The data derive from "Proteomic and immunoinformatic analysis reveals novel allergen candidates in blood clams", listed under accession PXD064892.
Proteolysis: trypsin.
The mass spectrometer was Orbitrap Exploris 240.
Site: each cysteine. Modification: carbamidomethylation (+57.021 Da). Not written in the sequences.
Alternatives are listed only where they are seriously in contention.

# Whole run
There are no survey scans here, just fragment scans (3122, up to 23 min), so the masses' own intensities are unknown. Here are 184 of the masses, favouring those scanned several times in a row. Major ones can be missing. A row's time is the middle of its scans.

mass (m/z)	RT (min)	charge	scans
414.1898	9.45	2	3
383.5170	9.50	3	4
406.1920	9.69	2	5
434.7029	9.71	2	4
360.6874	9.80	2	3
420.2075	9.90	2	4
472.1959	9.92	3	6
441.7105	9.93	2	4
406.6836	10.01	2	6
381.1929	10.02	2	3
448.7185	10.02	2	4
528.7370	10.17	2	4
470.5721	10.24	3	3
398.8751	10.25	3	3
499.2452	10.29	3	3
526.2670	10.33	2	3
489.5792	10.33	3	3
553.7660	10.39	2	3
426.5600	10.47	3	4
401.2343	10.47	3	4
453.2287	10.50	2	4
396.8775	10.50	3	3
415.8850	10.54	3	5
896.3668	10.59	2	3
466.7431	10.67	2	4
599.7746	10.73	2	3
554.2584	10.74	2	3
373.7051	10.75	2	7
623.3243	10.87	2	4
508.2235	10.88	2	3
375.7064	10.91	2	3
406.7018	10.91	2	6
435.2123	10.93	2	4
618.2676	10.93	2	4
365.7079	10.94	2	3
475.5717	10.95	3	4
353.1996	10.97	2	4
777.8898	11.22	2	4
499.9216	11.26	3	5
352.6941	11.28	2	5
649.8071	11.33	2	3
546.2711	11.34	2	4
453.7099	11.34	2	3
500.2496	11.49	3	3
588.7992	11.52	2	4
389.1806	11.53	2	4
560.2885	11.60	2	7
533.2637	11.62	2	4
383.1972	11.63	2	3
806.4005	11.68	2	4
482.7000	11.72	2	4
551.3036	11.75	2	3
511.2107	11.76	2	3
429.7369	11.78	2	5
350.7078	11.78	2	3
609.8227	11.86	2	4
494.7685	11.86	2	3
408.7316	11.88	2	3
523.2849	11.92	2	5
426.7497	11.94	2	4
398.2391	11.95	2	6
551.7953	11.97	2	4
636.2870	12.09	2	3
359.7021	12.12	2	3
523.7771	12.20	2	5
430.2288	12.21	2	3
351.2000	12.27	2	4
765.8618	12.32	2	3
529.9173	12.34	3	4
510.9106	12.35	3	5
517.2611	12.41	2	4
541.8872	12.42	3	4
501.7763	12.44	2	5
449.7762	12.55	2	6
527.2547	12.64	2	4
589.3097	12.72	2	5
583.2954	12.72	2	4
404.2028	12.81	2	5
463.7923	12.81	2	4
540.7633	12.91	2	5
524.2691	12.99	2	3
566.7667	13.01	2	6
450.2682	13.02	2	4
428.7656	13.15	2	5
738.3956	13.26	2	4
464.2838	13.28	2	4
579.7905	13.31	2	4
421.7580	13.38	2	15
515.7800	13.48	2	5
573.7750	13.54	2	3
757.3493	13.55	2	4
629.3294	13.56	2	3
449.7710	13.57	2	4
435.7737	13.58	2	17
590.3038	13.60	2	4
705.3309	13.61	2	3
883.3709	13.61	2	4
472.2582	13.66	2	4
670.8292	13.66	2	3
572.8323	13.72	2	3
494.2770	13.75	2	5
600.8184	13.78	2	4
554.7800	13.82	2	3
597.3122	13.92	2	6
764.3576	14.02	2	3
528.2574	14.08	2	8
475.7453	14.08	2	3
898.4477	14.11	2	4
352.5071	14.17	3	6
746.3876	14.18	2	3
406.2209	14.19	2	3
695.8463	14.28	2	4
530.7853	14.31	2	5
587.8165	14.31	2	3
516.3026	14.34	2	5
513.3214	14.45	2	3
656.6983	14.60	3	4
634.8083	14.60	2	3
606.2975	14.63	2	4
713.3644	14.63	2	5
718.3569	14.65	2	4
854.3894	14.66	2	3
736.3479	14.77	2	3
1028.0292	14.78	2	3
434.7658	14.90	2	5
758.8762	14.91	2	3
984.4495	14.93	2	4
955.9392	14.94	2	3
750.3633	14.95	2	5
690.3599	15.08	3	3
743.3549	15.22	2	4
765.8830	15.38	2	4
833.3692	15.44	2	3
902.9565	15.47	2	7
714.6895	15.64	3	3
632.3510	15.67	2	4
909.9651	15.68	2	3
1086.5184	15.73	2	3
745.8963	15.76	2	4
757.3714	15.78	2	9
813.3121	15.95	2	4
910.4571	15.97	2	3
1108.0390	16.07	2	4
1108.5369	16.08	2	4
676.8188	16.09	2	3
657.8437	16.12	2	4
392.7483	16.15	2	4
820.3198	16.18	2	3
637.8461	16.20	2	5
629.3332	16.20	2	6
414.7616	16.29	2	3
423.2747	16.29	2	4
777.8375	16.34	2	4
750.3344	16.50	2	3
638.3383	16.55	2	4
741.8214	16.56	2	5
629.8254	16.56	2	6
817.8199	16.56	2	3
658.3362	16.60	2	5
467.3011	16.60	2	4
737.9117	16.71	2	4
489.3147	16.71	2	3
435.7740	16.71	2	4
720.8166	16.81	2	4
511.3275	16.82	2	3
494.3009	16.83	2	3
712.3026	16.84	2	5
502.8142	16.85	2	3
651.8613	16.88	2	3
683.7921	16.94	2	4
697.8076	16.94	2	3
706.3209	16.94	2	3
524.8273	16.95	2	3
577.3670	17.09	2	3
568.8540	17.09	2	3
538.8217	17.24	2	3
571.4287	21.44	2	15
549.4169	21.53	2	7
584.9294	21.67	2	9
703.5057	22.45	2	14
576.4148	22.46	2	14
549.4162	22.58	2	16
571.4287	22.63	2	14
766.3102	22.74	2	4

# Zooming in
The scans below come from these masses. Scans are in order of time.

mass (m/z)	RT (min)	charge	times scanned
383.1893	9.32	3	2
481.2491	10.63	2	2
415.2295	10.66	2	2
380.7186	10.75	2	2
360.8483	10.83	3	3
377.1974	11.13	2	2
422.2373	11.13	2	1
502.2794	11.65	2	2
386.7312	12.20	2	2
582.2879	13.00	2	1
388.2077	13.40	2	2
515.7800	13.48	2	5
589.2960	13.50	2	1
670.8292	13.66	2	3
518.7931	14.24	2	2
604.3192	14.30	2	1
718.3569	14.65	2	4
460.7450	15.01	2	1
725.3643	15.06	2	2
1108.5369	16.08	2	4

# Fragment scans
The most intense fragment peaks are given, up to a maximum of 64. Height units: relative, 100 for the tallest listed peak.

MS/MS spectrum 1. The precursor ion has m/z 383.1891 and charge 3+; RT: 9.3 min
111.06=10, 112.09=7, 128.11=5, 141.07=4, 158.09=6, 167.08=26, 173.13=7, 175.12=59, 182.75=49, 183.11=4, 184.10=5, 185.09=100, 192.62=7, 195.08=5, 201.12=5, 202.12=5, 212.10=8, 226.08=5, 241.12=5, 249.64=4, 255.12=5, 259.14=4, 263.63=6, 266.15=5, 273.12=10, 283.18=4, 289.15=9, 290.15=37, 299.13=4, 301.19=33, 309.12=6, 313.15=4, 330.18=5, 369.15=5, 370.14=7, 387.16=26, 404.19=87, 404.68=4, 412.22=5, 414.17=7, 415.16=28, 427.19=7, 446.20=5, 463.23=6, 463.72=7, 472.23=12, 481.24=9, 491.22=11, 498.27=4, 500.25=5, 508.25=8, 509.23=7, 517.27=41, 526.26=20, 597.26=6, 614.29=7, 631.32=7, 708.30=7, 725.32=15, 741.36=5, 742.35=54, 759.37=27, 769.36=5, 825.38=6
Peak annotations: 175.12 (y1 +R), 290.15 (y2 +D), 404.19 (y3 +N), 517.27 (y4 +L), 259.14 (y4^2), 631.32 (y5 +N), 759.37 (y6 +Q), 158.09 (y1-NH3), 273.12 (y2-NH3), 387.16 (y3-NH3), 500.25 (y4-NH3), 614.29 (y5-NH3), 741.36 (y6-H2O), 742.35 (y6-NH3), 112.09 (imm R-NH3)
Peptide candidates:
1. (+28.03)-QTMQNLNDR (prob. 90%)

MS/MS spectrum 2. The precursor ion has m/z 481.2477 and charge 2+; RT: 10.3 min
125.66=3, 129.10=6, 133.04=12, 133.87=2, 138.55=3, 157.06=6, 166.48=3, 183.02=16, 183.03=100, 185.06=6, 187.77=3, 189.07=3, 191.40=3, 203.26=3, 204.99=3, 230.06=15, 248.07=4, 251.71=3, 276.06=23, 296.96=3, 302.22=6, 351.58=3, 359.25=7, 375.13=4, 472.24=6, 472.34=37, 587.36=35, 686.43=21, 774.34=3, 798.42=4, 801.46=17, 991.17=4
Peak annotations: 359.25 (y2 +R(+14.02)R(+14.02)), 472.34 (y3 +I), 587.36 (y4 +D), 686.43 (y5 +V), 801.46 (y6 +D), 276.06 (b2 +CD), 375.13 (b3 +V), 133.04 (a1), 248.07 (a2), 472.24 (precursor-H2O^2)
Peptide candidates:
1. CDVDIR(+14.02)R(+14.02) (prob. 90%)

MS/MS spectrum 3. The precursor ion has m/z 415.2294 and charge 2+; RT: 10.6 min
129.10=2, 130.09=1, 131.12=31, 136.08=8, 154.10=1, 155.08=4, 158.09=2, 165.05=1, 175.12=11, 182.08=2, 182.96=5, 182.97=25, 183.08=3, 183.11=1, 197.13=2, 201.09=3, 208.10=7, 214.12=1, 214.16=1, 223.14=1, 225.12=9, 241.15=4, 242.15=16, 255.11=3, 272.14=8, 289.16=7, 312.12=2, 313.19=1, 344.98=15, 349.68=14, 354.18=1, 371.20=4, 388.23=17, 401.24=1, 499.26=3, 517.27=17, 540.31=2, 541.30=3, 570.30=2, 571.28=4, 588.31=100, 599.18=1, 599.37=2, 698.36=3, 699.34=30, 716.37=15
Peak annotations: 175.12 (y1 +R), 289.16 (y2 +N), 388.23 (y3 +V), 517.27 (y4 +E), 588.31 (y5 +A), 716.37 (y6 +Q), 242.15 (b2 +LQ), 313.19 (b3 +A), 541.30 (b5 +EV), 158.09 (y1-NH3), 272.14 (y2-NH3), 371.20 (y3-NH3), 499.26 (y4-H2O), 570.30 (y5-H2O), 571.28 (y5-NH3), 698.36 (y6-H2O), 699.34 (y6-NH3), 349.68 (y6-H2O^2), 225.12 (b2-NH3), 214.16 (a2), 183.08 (internal AE-H2O), 201.09 (internal AE), 214.12 (internal VN)
Peptide candidates:
1. LQAEVNR (prob. 99%)

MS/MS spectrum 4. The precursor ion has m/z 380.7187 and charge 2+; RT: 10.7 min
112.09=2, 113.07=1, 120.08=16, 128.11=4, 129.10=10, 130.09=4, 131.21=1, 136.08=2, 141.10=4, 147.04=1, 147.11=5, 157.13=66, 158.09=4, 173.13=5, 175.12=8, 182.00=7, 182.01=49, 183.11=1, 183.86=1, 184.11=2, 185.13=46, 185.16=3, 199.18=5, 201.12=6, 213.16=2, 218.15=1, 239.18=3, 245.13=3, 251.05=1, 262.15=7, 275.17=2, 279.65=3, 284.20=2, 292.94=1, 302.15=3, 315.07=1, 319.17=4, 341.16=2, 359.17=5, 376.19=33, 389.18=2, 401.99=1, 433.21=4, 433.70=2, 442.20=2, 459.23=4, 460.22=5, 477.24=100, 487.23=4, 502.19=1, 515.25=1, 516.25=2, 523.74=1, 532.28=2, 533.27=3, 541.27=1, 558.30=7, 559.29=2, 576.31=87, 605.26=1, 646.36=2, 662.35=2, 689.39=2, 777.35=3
Peak annotations: 175.12 (y1 +R), 319.17 (y3 +SG), 376.19 (y4 +G), 477.24 (y5 +T), 576.31 (y6 +V), 689.39 (y7 +L), 185.13 (b2 +AL), 284.20 (b3 +V), 158.09 (y1-NH3), 302.15 (y3-NH3), 359.17 (y4-NH3), 459.23 (y5-H2O), 460.22 (y5-NH3), 558.30 (y6-H2O), 559.29 (y6-NH3), 279.65 (y6-H2O^2), 157.13 (a2), 173.13 (internal VT-CO), 183.11 (internal VT-H2O), 185.16 (internal LV-CO), 201.12 (internal VT), 213.16 (internal LV), 112.09 (imm R-NH3)
Peptide candidates:
1. ALVTGSGR (prob. 95%)

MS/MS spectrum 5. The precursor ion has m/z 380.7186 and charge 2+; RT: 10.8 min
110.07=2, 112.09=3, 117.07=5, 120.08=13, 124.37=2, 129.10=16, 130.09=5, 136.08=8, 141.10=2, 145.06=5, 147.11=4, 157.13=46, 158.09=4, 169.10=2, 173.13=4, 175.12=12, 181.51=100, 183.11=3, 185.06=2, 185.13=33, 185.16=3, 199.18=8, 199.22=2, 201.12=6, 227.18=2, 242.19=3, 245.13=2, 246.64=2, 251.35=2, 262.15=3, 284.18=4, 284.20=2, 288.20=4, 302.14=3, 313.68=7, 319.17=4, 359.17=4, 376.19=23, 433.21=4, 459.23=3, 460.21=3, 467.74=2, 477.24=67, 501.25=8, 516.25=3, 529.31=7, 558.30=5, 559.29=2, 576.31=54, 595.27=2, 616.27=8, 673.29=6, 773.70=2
Same precursor as scan 4 and at about the same time. The peaks in common include scan 4's b2, b3, y1, y3, y4, y5 and y6.
Peak annotations: 175.12 (y1 +R), 319.17 (y3 +SG), 376.19 (y4 +G), 477.24 (y5 +T), 576.31 (y6 +V), 185.13 (b2 +AL), 284.20 (b3 +V), 158.09 (y1-NH3), 302.14 (y3-NH3), 359.17 (y4-NH3), 459.23 (y5-H2O), 460.21 (y5-NH3), 558.30 (y6-H2O), 157.13 (a2), 117.07 (internal GS-CO), 145.06 (internal GS), 173.13 (internal VT-CO), 183.11 (internal VT-H2O), 201.12 (internal VT), 112.09 (imm R-NH3)
Peptide candidates:
1. ALVTGSGR (prob. 95%)

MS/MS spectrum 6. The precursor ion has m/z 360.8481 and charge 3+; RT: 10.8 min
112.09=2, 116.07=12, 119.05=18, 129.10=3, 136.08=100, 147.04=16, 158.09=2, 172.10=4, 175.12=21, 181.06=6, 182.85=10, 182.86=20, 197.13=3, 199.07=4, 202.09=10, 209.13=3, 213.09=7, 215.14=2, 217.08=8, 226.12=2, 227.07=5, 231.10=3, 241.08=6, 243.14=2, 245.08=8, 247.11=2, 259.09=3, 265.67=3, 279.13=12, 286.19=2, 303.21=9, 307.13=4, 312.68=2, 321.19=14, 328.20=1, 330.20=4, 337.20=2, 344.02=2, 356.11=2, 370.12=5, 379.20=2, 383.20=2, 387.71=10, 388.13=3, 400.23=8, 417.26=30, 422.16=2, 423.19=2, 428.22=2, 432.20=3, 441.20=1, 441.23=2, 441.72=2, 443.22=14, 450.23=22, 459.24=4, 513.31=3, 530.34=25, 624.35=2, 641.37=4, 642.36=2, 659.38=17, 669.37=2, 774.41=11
Peak annotations: 175.12 (y1 +R), 303.21 (y2 +K), 417.26 (y3 +N), 209.13 (y3^2), 530.34 (y4 +I), 265.67 (y4^2), 659.38 (y5 +E), 330.20 (y5^2), 774.41 (y6 +D), 387.71 (y6^2), 459.24 (y7^2 +E(+14.02)), 307.13 (b2 +YE(+14.02)), 422.16 (b3 +D), 158.09 (y1-NH3), 286.19 (y2-NH3), 400.23 (y3-NH3), 513.31 (y4-NH3), 641.37 (y5-H2O), 642.36 (y5-NH3), 321.19 (y5-H2O^2), 379.20 (y6-NH3^2), 450.23 (y7-H2O^2), 279.13 (a2), 217.08 (internal DE-CO), 227.07 (internal DE-H2O), 231.10 (internal E(+14.02)D-CO), 241.08 (internal E(+14.02)D-H2O), 243.14 (internal NK), 245.08 (internal DE), 259.09 (internal E(+14.02)D), 370.12 (internal E(+14.02)DE-H2O), 388.13 (internal E(+14.02)DE), 112.09 (imm R-NH3), 136.08 (imm Y)
Peptide candidates:
1. YE(+14.02)DEINKR (prob. 90%)

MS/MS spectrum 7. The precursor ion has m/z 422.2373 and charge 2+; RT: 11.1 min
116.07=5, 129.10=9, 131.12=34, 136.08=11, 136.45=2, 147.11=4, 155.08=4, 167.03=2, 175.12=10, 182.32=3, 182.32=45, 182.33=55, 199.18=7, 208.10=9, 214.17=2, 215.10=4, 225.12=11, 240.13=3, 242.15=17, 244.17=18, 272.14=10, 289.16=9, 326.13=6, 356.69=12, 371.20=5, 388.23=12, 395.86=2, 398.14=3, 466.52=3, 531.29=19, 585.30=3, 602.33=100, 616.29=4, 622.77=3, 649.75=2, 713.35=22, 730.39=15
Compared with scan 3, the neutral mass is about 14.02 Da heavier. Shared peaks include scan 3's b2, y1, y2 and y3. Shifted by that mass: scan 3's y4 to 531.29, y5 to 602.33, y6 to 730.39.
Peak annotations: 175.12 (y1 +R), 289.16 (y2 +N), 388.23 (y3 +V), 531.29 (y4 +E(+14.02)), 602.33 (y5 +A), 730.39 (y6 +Q), 242.15 (b2 +LQ), 272.14 (y2-NH3), 371.20 (y3-NH3), 585.30 (y5-NH3), 713.35 (y6-NH3), 356.69 (y6-H2O^2), 225.12 (b2-NH3), 215.10 (internal AE(+14.02))
Peptide candidates:
1. LQAE(+14.02)VNR (prob. 90%)

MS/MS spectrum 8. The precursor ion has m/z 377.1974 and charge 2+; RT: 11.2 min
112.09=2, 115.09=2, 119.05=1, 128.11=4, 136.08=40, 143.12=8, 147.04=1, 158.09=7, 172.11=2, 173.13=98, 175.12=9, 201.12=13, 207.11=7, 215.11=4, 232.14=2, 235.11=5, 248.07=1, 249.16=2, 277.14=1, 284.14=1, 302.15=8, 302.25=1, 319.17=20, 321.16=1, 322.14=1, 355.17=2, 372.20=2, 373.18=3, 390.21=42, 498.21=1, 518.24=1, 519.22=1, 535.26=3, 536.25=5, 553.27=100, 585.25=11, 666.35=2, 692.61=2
Peak annotations: 175.12 (y1 +R), 232.14 (y2 +G), 319.17 (y3 +S), 390.21 (y4 +A), 553.27 (y5 +Y), 277.14 (y5^2), 666.35 (y6 +L), 201.12 (b2 +SL), 158.09 (y1-NH3), 215.11 (y2-NH3), 302.15 (y3-NH3), 372.20 (y4-H2O), 373.18 (y4-NH3), 535.26 (y5-H2O), 536.25 (y5-NH3), 173.13 (a2), 207.11 (internal YA-CO), 235.11 (internal YA), 322.14 (internal YAS), 112.09 (imm R-NH3), 136.08 (imm Y)
Peptide candidates:
1. SLYASGR (prob. 99%)

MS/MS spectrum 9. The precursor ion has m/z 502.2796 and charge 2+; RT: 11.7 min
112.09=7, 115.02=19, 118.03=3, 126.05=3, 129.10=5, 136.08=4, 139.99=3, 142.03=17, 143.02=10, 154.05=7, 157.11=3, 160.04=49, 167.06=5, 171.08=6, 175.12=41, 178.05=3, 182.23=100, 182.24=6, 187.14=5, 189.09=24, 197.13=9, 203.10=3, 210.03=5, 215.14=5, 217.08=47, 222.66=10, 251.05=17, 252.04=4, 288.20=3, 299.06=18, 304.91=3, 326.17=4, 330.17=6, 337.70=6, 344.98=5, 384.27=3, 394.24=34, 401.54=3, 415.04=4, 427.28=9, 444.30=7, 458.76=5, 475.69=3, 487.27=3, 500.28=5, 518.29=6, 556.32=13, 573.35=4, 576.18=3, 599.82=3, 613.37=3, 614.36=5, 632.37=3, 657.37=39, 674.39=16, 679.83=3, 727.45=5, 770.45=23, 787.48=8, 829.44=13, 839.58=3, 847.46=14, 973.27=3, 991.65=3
Peak annotations: 175.12 (y1 +R), 444.30 (y3 +LR), 573.35 (y4 +E), 674.39 (y5 +T), 337.70 (y5^2), 787.48 (y6 +I), 394.24 (y6^2), 458.76 (y7^2 +E), 217.08 (b2 +SE), 330.17 (b3 +I), 829.44 (b7), 157.11 (y1-H2O), 427.28 (y3-NH3), 556.32 (y4-NH3), 657.37 (y5-NH3), 770.45 (y6-NH3), 189.09 (a2), 187.14 (internal IT-CO), 197.13 (internal IT-H2O), 215.14 (internal IT), 500.28 (internal TELR), 112.09 (imm R-NH3)
Peptide candidates:
1. SEITELRR (prob. 90%)

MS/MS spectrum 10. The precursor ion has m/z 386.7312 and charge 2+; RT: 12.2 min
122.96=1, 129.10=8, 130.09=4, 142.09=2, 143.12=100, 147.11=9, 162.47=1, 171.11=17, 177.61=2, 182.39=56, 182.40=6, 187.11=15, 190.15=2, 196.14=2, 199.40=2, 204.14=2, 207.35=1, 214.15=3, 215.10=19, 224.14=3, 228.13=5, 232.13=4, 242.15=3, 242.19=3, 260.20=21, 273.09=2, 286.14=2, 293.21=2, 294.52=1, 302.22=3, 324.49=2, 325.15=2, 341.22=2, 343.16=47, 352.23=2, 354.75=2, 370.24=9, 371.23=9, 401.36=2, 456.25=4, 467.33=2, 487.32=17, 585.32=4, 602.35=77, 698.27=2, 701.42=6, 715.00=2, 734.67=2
Peak annotations: 147.11 (y1 +K), 260.20 (y2 +I), 487.32 (y4 +VQ), 602.35 (y5 +D), 701.42 (y6 +V), 171.11 (b2 +AV), 286.14 (b3 +D), 129.10 (y1-H2O), 130.09 (y1-NH3), 242.19 (y2-H2O), 370.24 (y3-H2O), 371.23 (y3-NH3), 585.32 (y5-NH3), 143.12 (a2), 187.11 (internal VD-CO), 214.15 (internal QI-CO), 215.10 (internal VD), 228.13 (internal VQ), 242.15 (internal QI), 341.22 (internal VQI), 343.16 (internal DVQ), 456.25 (internal DVQI)
Peptide candidates:
1. AVDVQIK (prob. 40%)
2. AVDVQLK (prob. 40%)
3. AVDNIIK (prob. 15%)

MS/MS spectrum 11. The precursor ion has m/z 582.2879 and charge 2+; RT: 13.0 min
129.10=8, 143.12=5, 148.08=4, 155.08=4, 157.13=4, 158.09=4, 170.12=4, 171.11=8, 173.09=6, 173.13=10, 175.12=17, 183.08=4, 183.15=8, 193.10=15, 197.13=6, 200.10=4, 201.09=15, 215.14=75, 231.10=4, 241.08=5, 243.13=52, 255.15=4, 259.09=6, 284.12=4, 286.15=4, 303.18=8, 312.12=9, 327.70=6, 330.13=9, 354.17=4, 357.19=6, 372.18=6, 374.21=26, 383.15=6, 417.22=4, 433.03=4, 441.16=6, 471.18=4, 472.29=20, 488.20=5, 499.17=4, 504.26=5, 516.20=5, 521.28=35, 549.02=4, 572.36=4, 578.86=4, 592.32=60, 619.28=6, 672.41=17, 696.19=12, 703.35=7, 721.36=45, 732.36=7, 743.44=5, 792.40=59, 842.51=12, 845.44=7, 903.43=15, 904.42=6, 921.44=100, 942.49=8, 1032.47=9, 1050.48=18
Peak annotations: 175.12 (y1 +R), 303.18 (y2 +Q), 374.21 (y3 +A), 521.28 (y4 +F), 592.32 (y5 +A), 721.36 (y6 +E), 792.40 (y7 +A), 921.44 (y8 +E), 1050.48 (y9 +E), 243.13 (b2 +LE), 372.18 (b3 +E), 158.09 (y1-NH3), 286.15 (y2-NH3), 357.19 (y3-NH3), 504.26 (y4-NH3), 703.35 (y6-H2O), 903.43 (y8-H2O), 904.42 (y8-NH3), 1032.47 (y9-H2O), 354.17 (b3-H2O), 215.14 (a2), 173.09 (internal EA-CO), 183.08 (internal EA-H2O), 200.10 (internal AQ), 201.09 (internal EA), 231.10 (internal EE-CO), 241.08 (internal EE-H2O), 259.09 (internal EE), 312.12 (internal EEA-H2O), 330.13 (internal EEA)
Peptide candidates:
1. LEEAEAFAQR (prob. 99%)

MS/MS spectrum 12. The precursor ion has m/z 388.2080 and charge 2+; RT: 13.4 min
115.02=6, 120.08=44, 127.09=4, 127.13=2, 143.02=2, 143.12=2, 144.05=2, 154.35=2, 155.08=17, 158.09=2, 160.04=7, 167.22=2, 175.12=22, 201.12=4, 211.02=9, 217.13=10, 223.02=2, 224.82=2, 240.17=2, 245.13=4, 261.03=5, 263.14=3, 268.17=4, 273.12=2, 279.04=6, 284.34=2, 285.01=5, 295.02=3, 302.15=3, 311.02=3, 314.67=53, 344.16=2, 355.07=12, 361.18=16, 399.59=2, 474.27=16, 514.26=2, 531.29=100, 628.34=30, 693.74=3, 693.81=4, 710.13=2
Peak annotations: 175.12 (y1 +R), 361.18 (y3 +AD), 474.27 (y4 +I), 531.29 (y5 +G), 628.34 (y6 +P), 314.67 (y6^2), 245.13 (b2 +FP), 302.15 (b3 +G), 158.09 (y1-NH3), 273.12 (y2-NH3), 344.16 (y3-NH3), 514.26 (y5-NH3), 217.13 (a2), 127.09 (internal PG-CO), 155.08 (internal PG), 268.17 (internal PGI), 120.08 (imm F)
Peptide candidates:
1. FPGIADR (prob. 99%)

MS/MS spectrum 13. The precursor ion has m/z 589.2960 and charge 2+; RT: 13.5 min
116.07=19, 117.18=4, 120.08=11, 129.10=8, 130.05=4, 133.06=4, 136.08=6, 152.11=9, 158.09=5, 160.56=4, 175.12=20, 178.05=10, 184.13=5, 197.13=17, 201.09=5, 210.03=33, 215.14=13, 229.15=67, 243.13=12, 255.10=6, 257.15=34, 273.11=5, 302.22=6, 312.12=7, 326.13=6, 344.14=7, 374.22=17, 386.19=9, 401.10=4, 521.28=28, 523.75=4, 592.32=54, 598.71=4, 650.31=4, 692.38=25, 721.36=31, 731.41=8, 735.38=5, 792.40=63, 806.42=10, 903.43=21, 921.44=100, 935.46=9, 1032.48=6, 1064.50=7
Against scan 11, this peptide measures about 14.02 Da heavier. Shared peaks include scan 11's y1, y3, y4, y5, y6, y7 and y8. Shifted by that mass: that scan's b2 to 257.15, b3 to 386.19, y9 to 1064.50.
Peak annotations: 175.12 (y1 +R), 374.22 (y3 +AQ), 521.28 (y4 +F), 592.32 (y5 +A), 721.36 (y6 +E), 792.40 (y7 +A), 921.44 (y8 +E), 1064.50 (y9 +E(+14.02)), 257.15 (b2 +LE(+14.02)), 386.19 (b3 +E), 158.09 (y1-NH3), 903.43 (y8-H2O), 523.75 (y9-H2O^2), 229.15 (a2), 201.09 (internal EA), 255.10 (internal E(+14.02)E-H2O), 273.11 (internal E(+14.02)E), 326.13 (internal E(+14.02)EA-H2O), 344.14 (internal E(+14.02)EA), 120.08 (imm F)
Peptide candidates:
1. LE(+14.02)EAEAFAQR (prob. 90%)

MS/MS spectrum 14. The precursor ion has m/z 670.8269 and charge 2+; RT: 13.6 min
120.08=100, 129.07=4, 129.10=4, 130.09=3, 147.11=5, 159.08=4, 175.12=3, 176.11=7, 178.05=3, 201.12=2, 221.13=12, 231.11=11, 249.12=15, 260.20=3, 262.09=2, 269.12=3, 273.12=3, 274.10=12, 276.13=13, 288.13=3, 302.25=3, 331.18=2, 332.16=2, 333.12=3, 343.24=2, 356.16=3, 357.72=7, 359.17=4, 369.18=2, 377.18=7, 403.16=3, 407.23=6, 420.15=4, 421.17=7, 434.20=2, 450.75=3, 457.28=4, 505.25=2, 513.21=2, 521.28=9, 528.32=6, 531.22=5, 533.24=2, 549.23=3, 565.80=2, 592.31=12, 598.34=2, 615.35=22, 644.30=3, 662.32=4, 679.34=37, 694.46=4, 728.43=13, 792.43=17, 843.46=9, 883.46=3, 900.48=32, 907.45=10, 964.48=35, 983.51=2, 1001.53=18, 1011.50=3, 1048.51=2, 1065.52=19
Peak annotations: 147.11 (y1 +K), 260.20 (y2 +I), 407.23 (y3 +M(+15.99)), 521.28 (y4 +N), 592.31 (y5 +A), 679.34 (y6 +S), 792.43 (y7 +I), 907.45 (y8 +D), 964.48 (y9 +G), 1065.52 (y10 +T), 129.07 (b2 +GA), 276.13 (b3 +F), 377.18 (b4 +T), 434.20 (b5 +G), 549.23 (b6 +D), 662.32 (b7 +I), 129.10 (y1-H2O), 130.09 (y1-NH3), 343.24 (y3-CH4SO), 457.28 (y4-CH4SO), 528.32 (y5-CH4SO), 615.35 (y6-CH4SO), 728.43 (y7-CH4SO), 843.46 (y8-CH4SO), 900.48 (y9-CH4SO), 1001.53 (y10-CH4SO), 359.17 (b4-H2O), 531.22 (b6-H2O), 644.30 (b7-H2O), 159.08 (internal TG), 201.12 (internal IS), 221.13 (internal FT-CO), 231.11 (internal FT-H2O), 249.12 (internal FT), 262.09 (internal NM(+15.99)), 273.12 (internal SAN), 274.10 (internal TGD), 333.12 (internal ANM(+15.99)), 420.15 (internal SANM(+15.99)), 421.17 (internal FTGD), 120.08 (imm F)
Peptide candidates:
1. GAFTGDISANM(+15.99)IK (prob. 99%)

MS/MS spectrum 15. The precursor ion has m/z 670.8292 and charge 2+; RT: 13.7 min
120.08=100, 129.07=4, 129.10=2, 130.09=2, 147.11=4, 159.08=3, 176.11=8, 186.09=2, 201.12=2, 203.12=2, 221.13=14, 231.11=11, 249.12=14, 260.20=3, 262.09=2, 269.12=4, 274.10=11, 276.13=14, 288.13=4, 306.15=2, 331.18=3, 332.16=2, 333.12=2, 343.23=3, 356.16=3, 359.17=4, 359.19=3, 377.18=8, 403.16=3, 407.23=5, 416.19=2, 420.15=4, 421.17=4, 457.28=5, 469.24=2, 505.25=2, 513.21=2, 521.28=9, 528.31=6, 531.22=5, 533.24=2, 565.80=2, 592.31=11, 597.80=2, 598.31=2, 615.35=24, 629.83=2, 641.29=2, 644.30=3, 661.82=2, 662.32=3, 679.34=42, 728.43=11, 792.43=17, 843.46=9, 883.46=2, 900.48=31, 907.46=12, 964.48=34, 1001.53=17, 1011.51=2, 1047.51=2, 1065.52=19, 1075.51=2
The same precursor as scan 14 and at about the same time. Recurring here: scan 14's y3, y4, y5, y6, y7, y8, y9 and y10.
Peak annotations: 147.11 (y1 +K), 260.20 (y2 +I), 407.23 (y3 +M(+15.99)), 521.28 (y4 +N), 592.31 (y5 +A), 679.34 (y6 +S), 792.43 (y7 +I), 907.46 (y8 +D), 964.48 (y9 +G), 1065.52 (y10 +T), 129.07 (b2 +GA), 276.13 (b3 +F), 377.18 (b4 +T), 662.32 (b7 +GDI), 129.10 (y1-H2O), 130.09 (y1-NH3), 343.23 (y3-CH4SO), 457.28 (y4-CH4SO), 528.31 (y5-CH4SO), 615.35 (y6-CH4SO), 728.43 (y7-CH4SO), 843.46 (y8-CH4SO), 900.48 (y9-CH4SO), 1001.53 (y10-CH4SO), 1047.51 (y10-H2O), 597.80 (y11-H2O^2), 359.17 (b4-H2O), 416.19 (b5-H2O), 531.22 (b6-H2O), 644.30 (b7-H2O), 661.82 (precursor-H2O^2), 159.08 (internal TG), 201.12 (internal IS), 221.13 (internal FT-CO), 231.11 (internal FT-H2O), 249.12 (internal FT), 262.09 (internal NM(+15.99)), 274.10 (internal TGD), 288.13 (internal FTG-H2O), 306.15 (internal FTG), 333.12 (internal ANM(+15.99)), 420.15 (internal SANM(+15.99)), 421.17 (internal FTGD), 120.08 (imm F)
Peptide candidates:
1. GAFTGDISANM(+15.99)IK (prob. 99%)

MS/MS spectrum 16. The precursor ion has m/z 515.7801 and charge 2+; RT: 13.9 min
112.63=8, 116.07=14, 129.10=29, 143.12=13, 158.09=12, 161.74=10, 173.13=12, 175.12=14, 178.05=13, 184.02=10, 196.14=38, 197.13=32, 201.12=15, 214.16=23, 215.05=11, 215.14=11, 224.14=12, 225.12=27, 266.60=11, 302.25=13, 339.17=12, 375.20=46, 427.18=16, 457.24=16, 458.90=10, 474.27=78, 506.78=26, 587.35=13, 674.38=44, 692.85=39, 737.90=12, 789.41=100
Peak annotations: 175.12 (y1 +R), 375.20 (y3 +GE(+14.02)), 474.27 (y4 +V), 587.35 (y5 +I), 674.38 (y6 +S), 789.41 (y7 +D), 158.09 (y1-NH3), 457.24 (y4-NH3), 224.14 (b2-H2O), 225.12 (b2-NH3), 339.17 (b3-H2O), 427.18 (b4-NH3), 214.16 (a2), 506.78 (precursor-H2O^2), 173.13 (internal SI-CO), 201.12 (internal SI)
Peptide candidates:
1. QLDSIVGE(+14.02)R (prob. 65%)
2. QLDSILGER (prob. 25%)

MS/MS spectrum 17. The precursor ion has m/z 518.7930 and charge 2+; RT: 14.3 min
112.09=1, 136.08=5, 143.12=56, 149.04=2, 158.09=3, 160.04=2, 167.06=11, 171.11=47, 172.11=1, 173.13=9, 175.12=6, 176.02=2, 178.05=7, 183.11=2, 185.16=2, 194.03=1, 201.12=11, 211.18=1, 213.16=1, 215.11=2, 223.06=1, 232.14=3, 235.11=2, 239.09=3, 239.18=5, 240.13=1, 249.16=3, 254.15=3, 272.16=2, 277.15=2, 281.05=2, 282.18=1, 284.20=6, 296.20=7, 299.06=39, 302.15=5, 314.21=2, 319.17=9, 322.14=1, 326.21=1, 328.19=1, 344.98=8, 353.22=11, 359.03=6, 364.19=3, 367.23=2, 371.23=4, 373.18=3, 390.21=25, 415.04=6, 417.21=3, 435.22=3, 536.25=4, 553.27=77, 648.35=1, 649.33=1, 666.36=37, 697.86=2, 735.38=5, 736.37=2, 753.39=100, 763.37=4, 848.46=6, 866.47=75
Against scan 8, this peptide measures about 283.19 Da heavier. The peaks in common include that scan's y1, y2, y3, y4, y5 and y6.
Peak annotations: 175.12 (y1 +R), 232.14 (y2 +G), 319.17 (y3 +S), 390.21 (y4 +A), 553.27 (y5 +Y), 666.36 (y6 +L), 753.39 (y7 +S), 866.47 (y8 +L), 171.11 (b2 +AV), 284.20 (b3 +L), 371.23 (b4 +S), 158.09 (y1-NH3), 215.11 (y2-NH3), 302.15 (y3-NH3), 373.18 (y4-NH3), 536.25 (y5-NH3), 648.35 (y6-H2O), 649.33 (y6-NH3), 735.38 (y7-H2O), 848.46 (y8-H2O), 353.22 (b4-H2O), 143.12 (a2), 173.13 (internal LS-CO), 183.11 (internal LS-H2O), 185.16 (internal VL-CO), 201.12 (internal LS), 213.16 (internal VL), 235.11 (internal YA), 249.16 (internal LY-CO), 277.15 (internal LY), 296.20 (internal LSL-H2O), 314.21 (internal LSL), 322.14 (internal YAS), 364.19 (internal SLY), 435.22 (internal SLYA), 112.09 (imm R-NH3), 136.08 (imm Y)
Peptide candidates:
1. AVLSLYASGR (prob. 99%)

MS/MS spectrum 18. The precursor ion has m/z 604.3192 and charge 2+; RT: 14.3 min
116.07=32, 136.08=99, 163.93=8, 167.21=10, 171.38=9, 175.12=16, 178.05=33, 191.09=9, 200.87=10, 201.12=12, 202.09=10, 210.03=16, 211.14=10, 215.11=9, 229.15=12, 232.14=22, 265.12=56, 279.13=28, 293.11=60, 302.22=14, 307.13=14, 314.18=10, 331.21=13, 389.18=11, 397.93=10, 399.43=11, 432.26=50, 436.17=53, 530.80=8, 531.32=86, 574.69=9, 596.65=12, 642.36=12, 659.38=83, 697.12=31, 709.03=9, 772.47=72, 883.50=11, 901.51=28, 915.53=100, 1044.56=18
Peak annotations: 175.12 (y1 +R), 232.14 (y2 +G), 331.21 (y3 +V), 432.26 (y4 +T), 531.32 (y5 +V), 659.38 (y6 +Q), 772.47 (y7 +L), 901.51 (y8 +E), 1044.56 (y9 +E(+14.02)), 307.13 (b2 +YE(+14.02)), 436.17 (b3 +E), 215.11 (y2-NH3), 314.18 (y3-NH3), 642.36 (y6-NH3), 883.50 (y8-H2O), 279.13 (a2), 201.12 (internal VT), 136.08 (imm Y)
Peptide candidates:
1. YE(+14.02)ELQVTVGR (prob. 65%)
2. YEE(+14.02)LQVTVGR (prob. 25%)

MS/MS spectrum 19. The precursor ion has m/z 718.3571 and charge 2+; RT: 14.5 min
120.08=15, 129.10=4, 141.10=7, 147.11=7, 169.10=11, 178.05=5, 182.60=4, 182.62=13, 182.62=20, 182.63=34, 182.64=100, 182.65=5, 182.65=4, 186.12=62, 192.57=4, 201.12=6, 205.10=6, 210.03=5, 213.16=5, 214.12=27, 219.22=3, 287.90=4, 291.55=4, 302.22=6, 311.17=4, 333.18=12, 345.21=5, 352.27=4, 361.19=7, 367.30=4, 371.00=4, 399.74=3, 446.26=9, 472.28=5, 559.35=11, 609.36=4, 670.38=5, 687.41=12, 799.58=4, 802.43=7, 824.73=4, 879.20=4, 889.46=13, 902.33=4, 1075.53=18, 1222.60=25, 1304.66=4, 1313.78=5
Peak annotations: 147.11 (y1 +K), 333.18 (y3 +GE), 446.26 (y4 +I), 559.35 (y5 +L), 687.41 (y6 +Q), 802.43 (y7 +D), 889.46 (y8 +S), 1075.53 (y10 +GE), 1222.60 (y11 +F), 214.12 (b2 +NV), 361.19 (b3 +F), 129.10 (y1-H2O), 670.38 (y6-NH3), 186.12 (a2), 205.10 (internal FG), 120.08 (imm F)
Peptide candidates:
1. NVFGESDQLIGEK (prob. 99%)

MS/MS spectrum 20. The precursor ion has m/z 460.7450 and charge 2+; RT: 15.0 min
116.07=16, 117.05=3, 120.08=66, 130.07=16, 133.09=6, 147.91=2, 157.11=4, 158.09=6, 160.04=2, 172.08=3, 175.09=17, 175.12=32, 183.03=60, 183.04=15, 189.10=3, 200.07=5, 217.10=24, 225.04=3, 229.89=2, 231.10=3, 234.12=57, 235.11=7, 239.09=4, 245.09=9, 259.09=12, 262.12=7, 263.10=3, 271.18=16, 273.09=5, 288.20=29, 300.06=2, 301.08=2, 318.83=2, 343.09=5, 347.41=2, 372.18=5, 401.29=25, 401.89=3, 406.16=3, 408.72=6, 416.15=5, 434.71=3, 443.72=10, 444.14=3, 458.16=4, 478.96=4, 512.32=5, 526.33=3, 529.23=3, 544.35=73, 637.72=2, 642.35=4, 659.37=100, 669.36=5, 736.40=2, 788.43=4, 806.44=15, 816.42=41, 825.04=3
Peak annotations: 175.12 (y1 +R), 288.20 (y2 +L), 401.29 (y3 +I), 544.35 (y4 +E(+14.02)), 659.37 (y5 +D), 806.44 (y6 +F), 262.12 (b2 +NF), 157.11 (y1-H2O), 158.09 (y1-NH3), 271.18 (y2-NH3), 526.33 (y4-H2O), 642.35 (y5-NH3), 788.43 (y6-H2O), 245.09 (b2-NH3), 234.12 (a2), 231.10 (internal DE(+14.02)-CO), 235.11 (internal FD-CO), 259.09 (internal DE(+14.02)), 263.10 (internal FD), 372.18 (internal DE(+14.02)I), 406.16 (internal FDE(+14.02)), 120.08 (imm F)
Peptide candidates:
1. NFDE(+14.02)ILR (prob. 30%)
2. NFDE(+14.02)LLR (prob. 30%)
3. NFDE(+14.02)IIR (prob. 30%)

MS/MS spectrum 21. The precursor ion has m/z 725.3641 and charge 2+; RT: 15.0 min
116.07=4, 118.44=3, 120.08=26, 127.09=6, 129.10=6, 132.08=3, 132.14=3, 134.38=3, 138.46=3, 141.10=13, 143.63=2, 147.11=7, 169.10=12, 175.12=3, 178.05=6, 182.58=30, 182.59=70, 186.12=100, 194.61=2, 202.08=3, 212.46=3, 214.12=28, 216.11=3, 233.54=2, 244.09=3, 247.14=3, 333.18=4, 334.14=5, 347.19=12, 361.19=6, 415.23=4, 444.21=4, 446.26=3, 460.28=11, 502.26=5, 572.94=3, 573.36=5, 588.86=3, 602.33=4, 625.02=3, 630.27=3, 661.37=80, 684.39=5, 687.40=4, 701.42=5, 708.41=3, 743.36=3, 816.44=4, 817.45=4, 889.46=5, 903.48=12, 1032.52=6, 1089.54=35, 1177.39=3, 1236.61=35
Compared with scan 19, this peptide measures about 14.01 Da heavier. Shared peaks include scan 19's b2, b3 and y1. Shifted by that mass: that scan's y3 to 347.19, y4 to 460.28, y5 to 573.36, y6 to 701.42, y7 to 816.44.
Peak annotations: 147.11 (y1 +K), 347.19 (y3 +GE(+14.02)), 460.28 (y4 +I), 573.36 (y5 +L), 701.42 (y6 +Q), 816.44 (y7 +D), 903.48 (y8 +S), 1032.52 (y9 +E), 1089.54 (y10 +G), 1236.61 (y11 +F), 214.12 (b2 +NV), 361.19 (b3 +F), 129.10 (y1-H2O), 684.39 (y6-NH3), 186.12 (a2), 244.09 (internal DQ), 247.14 (internal VF), 334.14 (internal FGE), 444.21 (internal SDQL), 120.08 (imm F), 817.45 (y7 13C)
Peptide candidates:
1. NVFGESDQLIGE(+14.02)K (prob. 85%)

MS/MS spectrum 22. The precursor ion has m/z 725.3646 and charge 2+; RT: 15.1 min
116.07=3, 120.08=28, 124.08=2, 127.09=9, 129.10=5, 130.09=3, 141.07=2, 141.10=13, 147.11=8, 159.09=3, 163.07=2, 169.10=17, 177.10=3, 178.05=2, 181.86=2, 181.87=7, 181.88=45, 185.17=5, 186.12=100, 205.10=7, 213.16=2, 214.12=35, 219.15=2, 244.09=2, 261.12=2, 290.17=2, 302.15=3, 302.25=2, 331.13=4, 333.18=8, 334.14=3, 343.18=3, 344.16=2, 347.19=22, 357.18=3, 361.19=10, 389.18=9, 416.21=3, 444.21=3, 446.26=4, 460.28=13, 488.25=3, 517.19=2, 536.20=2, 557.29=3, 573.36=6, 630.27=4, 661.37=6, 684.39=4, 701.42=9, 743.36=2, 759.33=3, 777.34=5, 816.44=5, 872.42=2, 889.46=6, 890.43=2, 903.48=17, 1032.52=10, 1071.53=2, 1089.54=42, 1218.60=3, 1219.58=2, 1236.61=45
Same precursor as scan 21 and at about the same time. Shared peaks include scan 21's y4, y5, y6, y7, y8, y9, y10 and y11.
Peak annotations: 147.11 (y1 +K), 290.17 (y2 +E(+14.02)), 347.19 (y3 +G), 460.28 (y4 +I), 573.36 (y5 +L), 701.42 (y6 +Q), 816.44 (y7 +D), 903.48 (y8 +S), 1032.52 (y9 +E), 1089.54 (y10 +G), 1236.61 (y11 +F), 214.12 (b2 +NV), 361.19 (b3 +F), 129.10 (y1-H2O), 130.09 (y1-NH3), 684.39 (y6-NH3), 1071.53 (y10-H2O), 1218.60 (y11-H2O), 1219.58 (y11-NH3), 343.18 (b3-H2O), 344.16 (b3-NH3), 186.12 (a2), 177.10 (internal FG-CO), 205.10 (internal FG), 244.09 (internal DQ), 331.13 (internal SDQ), 334.14 (internal FGE), 357.18 (internal DQL), 444.21 (internal SDQL), 120.08 (imm F)
Peptide candidates:
1. NVFGESDQLIGE(+14.02)K (prob. 90%)

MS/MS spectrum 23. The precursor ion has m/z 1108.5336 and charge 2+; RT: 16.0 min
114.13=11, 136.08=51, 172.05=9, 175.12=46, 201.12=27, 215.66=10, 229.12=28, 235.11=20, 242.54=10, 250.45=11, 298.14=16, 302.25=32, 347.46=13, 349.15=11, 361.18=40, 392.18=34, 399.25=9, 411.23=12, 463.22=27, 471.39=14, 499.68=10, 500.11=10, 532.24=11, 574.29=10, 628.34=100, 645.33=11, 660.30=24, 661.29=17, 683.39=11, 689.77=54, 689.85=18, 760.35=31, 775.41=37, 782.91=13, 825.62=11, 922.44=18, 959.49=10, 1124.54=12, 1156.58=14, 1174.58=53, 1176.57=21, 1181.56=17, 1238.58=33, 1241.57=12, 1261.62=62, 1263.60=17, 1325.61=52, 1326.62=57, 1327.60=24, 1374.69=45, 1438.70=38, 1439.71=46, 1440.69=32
Peak annotations: 175.12 (y1 +R), 361.18 (y3 +AD), 628.34 (y6 +PGI), 775.41 (y7 +F), 922.44 (y8 +M(+15.99)), 1124.54 (y10 +TT), 1181.56 (y11 +G), 1238.58 (y12 +G), 1325.61 (y13 +S), 1438.70 (y14 +L), 229.12 (b2 +DL), 392.18 (b3 +Y), 463.22 (b4 +A), 1261.62 (y13-CH4SO), 1374.69 (y14-CH4SO), 660.30 (b6-H2O), 661.29 (b6-NH3), 760.35 (b7-NH3), 959.49 (b9-H2O), 1174.58 (b12-H2O), 201.12 (a2), 235.11 (internal YA), 349.15 (internal YAN), 136.08 (imm Y), 1326.62 (y13 13C), 1439.71 (y14 13C)
Peptide candidates:
1. DLYANTVLSGGTTM(+15.99)FPGIADR via the M+1 peak (prob. 80%)
2. DLYADTVLSGGTTMYPGIADR (prob. 10%)

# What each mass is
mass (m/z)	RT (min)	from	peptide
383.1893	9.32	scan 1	(+28.03)-QTMQNLNDR
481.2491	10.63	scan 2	CDVDIR(+14.02)R(+14.02)
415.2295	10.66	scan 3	LQAEVNR
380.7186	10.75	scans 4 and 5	ALVTGSGR
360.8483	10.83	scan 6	YE(+14.02)DEINKR
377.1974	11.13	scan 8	SLYASGR
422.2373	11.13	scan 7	LQAE(+14.02)VNR
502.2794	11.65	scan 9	SEITELRR
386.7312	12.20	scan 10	AVDVQIK (only a guess)
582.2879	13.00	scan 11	LEEAEAFAQR
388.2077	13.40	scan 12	FPGIADR
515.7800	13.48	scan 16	QLDSIVGE(+14.02)R (uncertain)
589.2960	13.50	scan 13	LE(+14.02)EAEAFAQR
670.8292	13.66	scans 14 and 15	GAFTGDISANM(+15.99)IK
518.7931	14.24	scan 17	AVLSLYASGR
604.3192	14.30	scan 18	YE(+14.02)ELQVTVGR (site uncertain)
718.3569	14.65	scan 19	NVFGESDQLIGEK
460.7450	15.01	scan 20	NFDE(+14.02)ILR (I or L uncertain)
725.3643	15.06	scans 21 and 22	NVFGESDQLIGE(+14.02)K
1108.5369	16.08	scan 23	DLYANTVLSGGTTM(+15.99)FPGIADR via the M+1 peak (uncertain)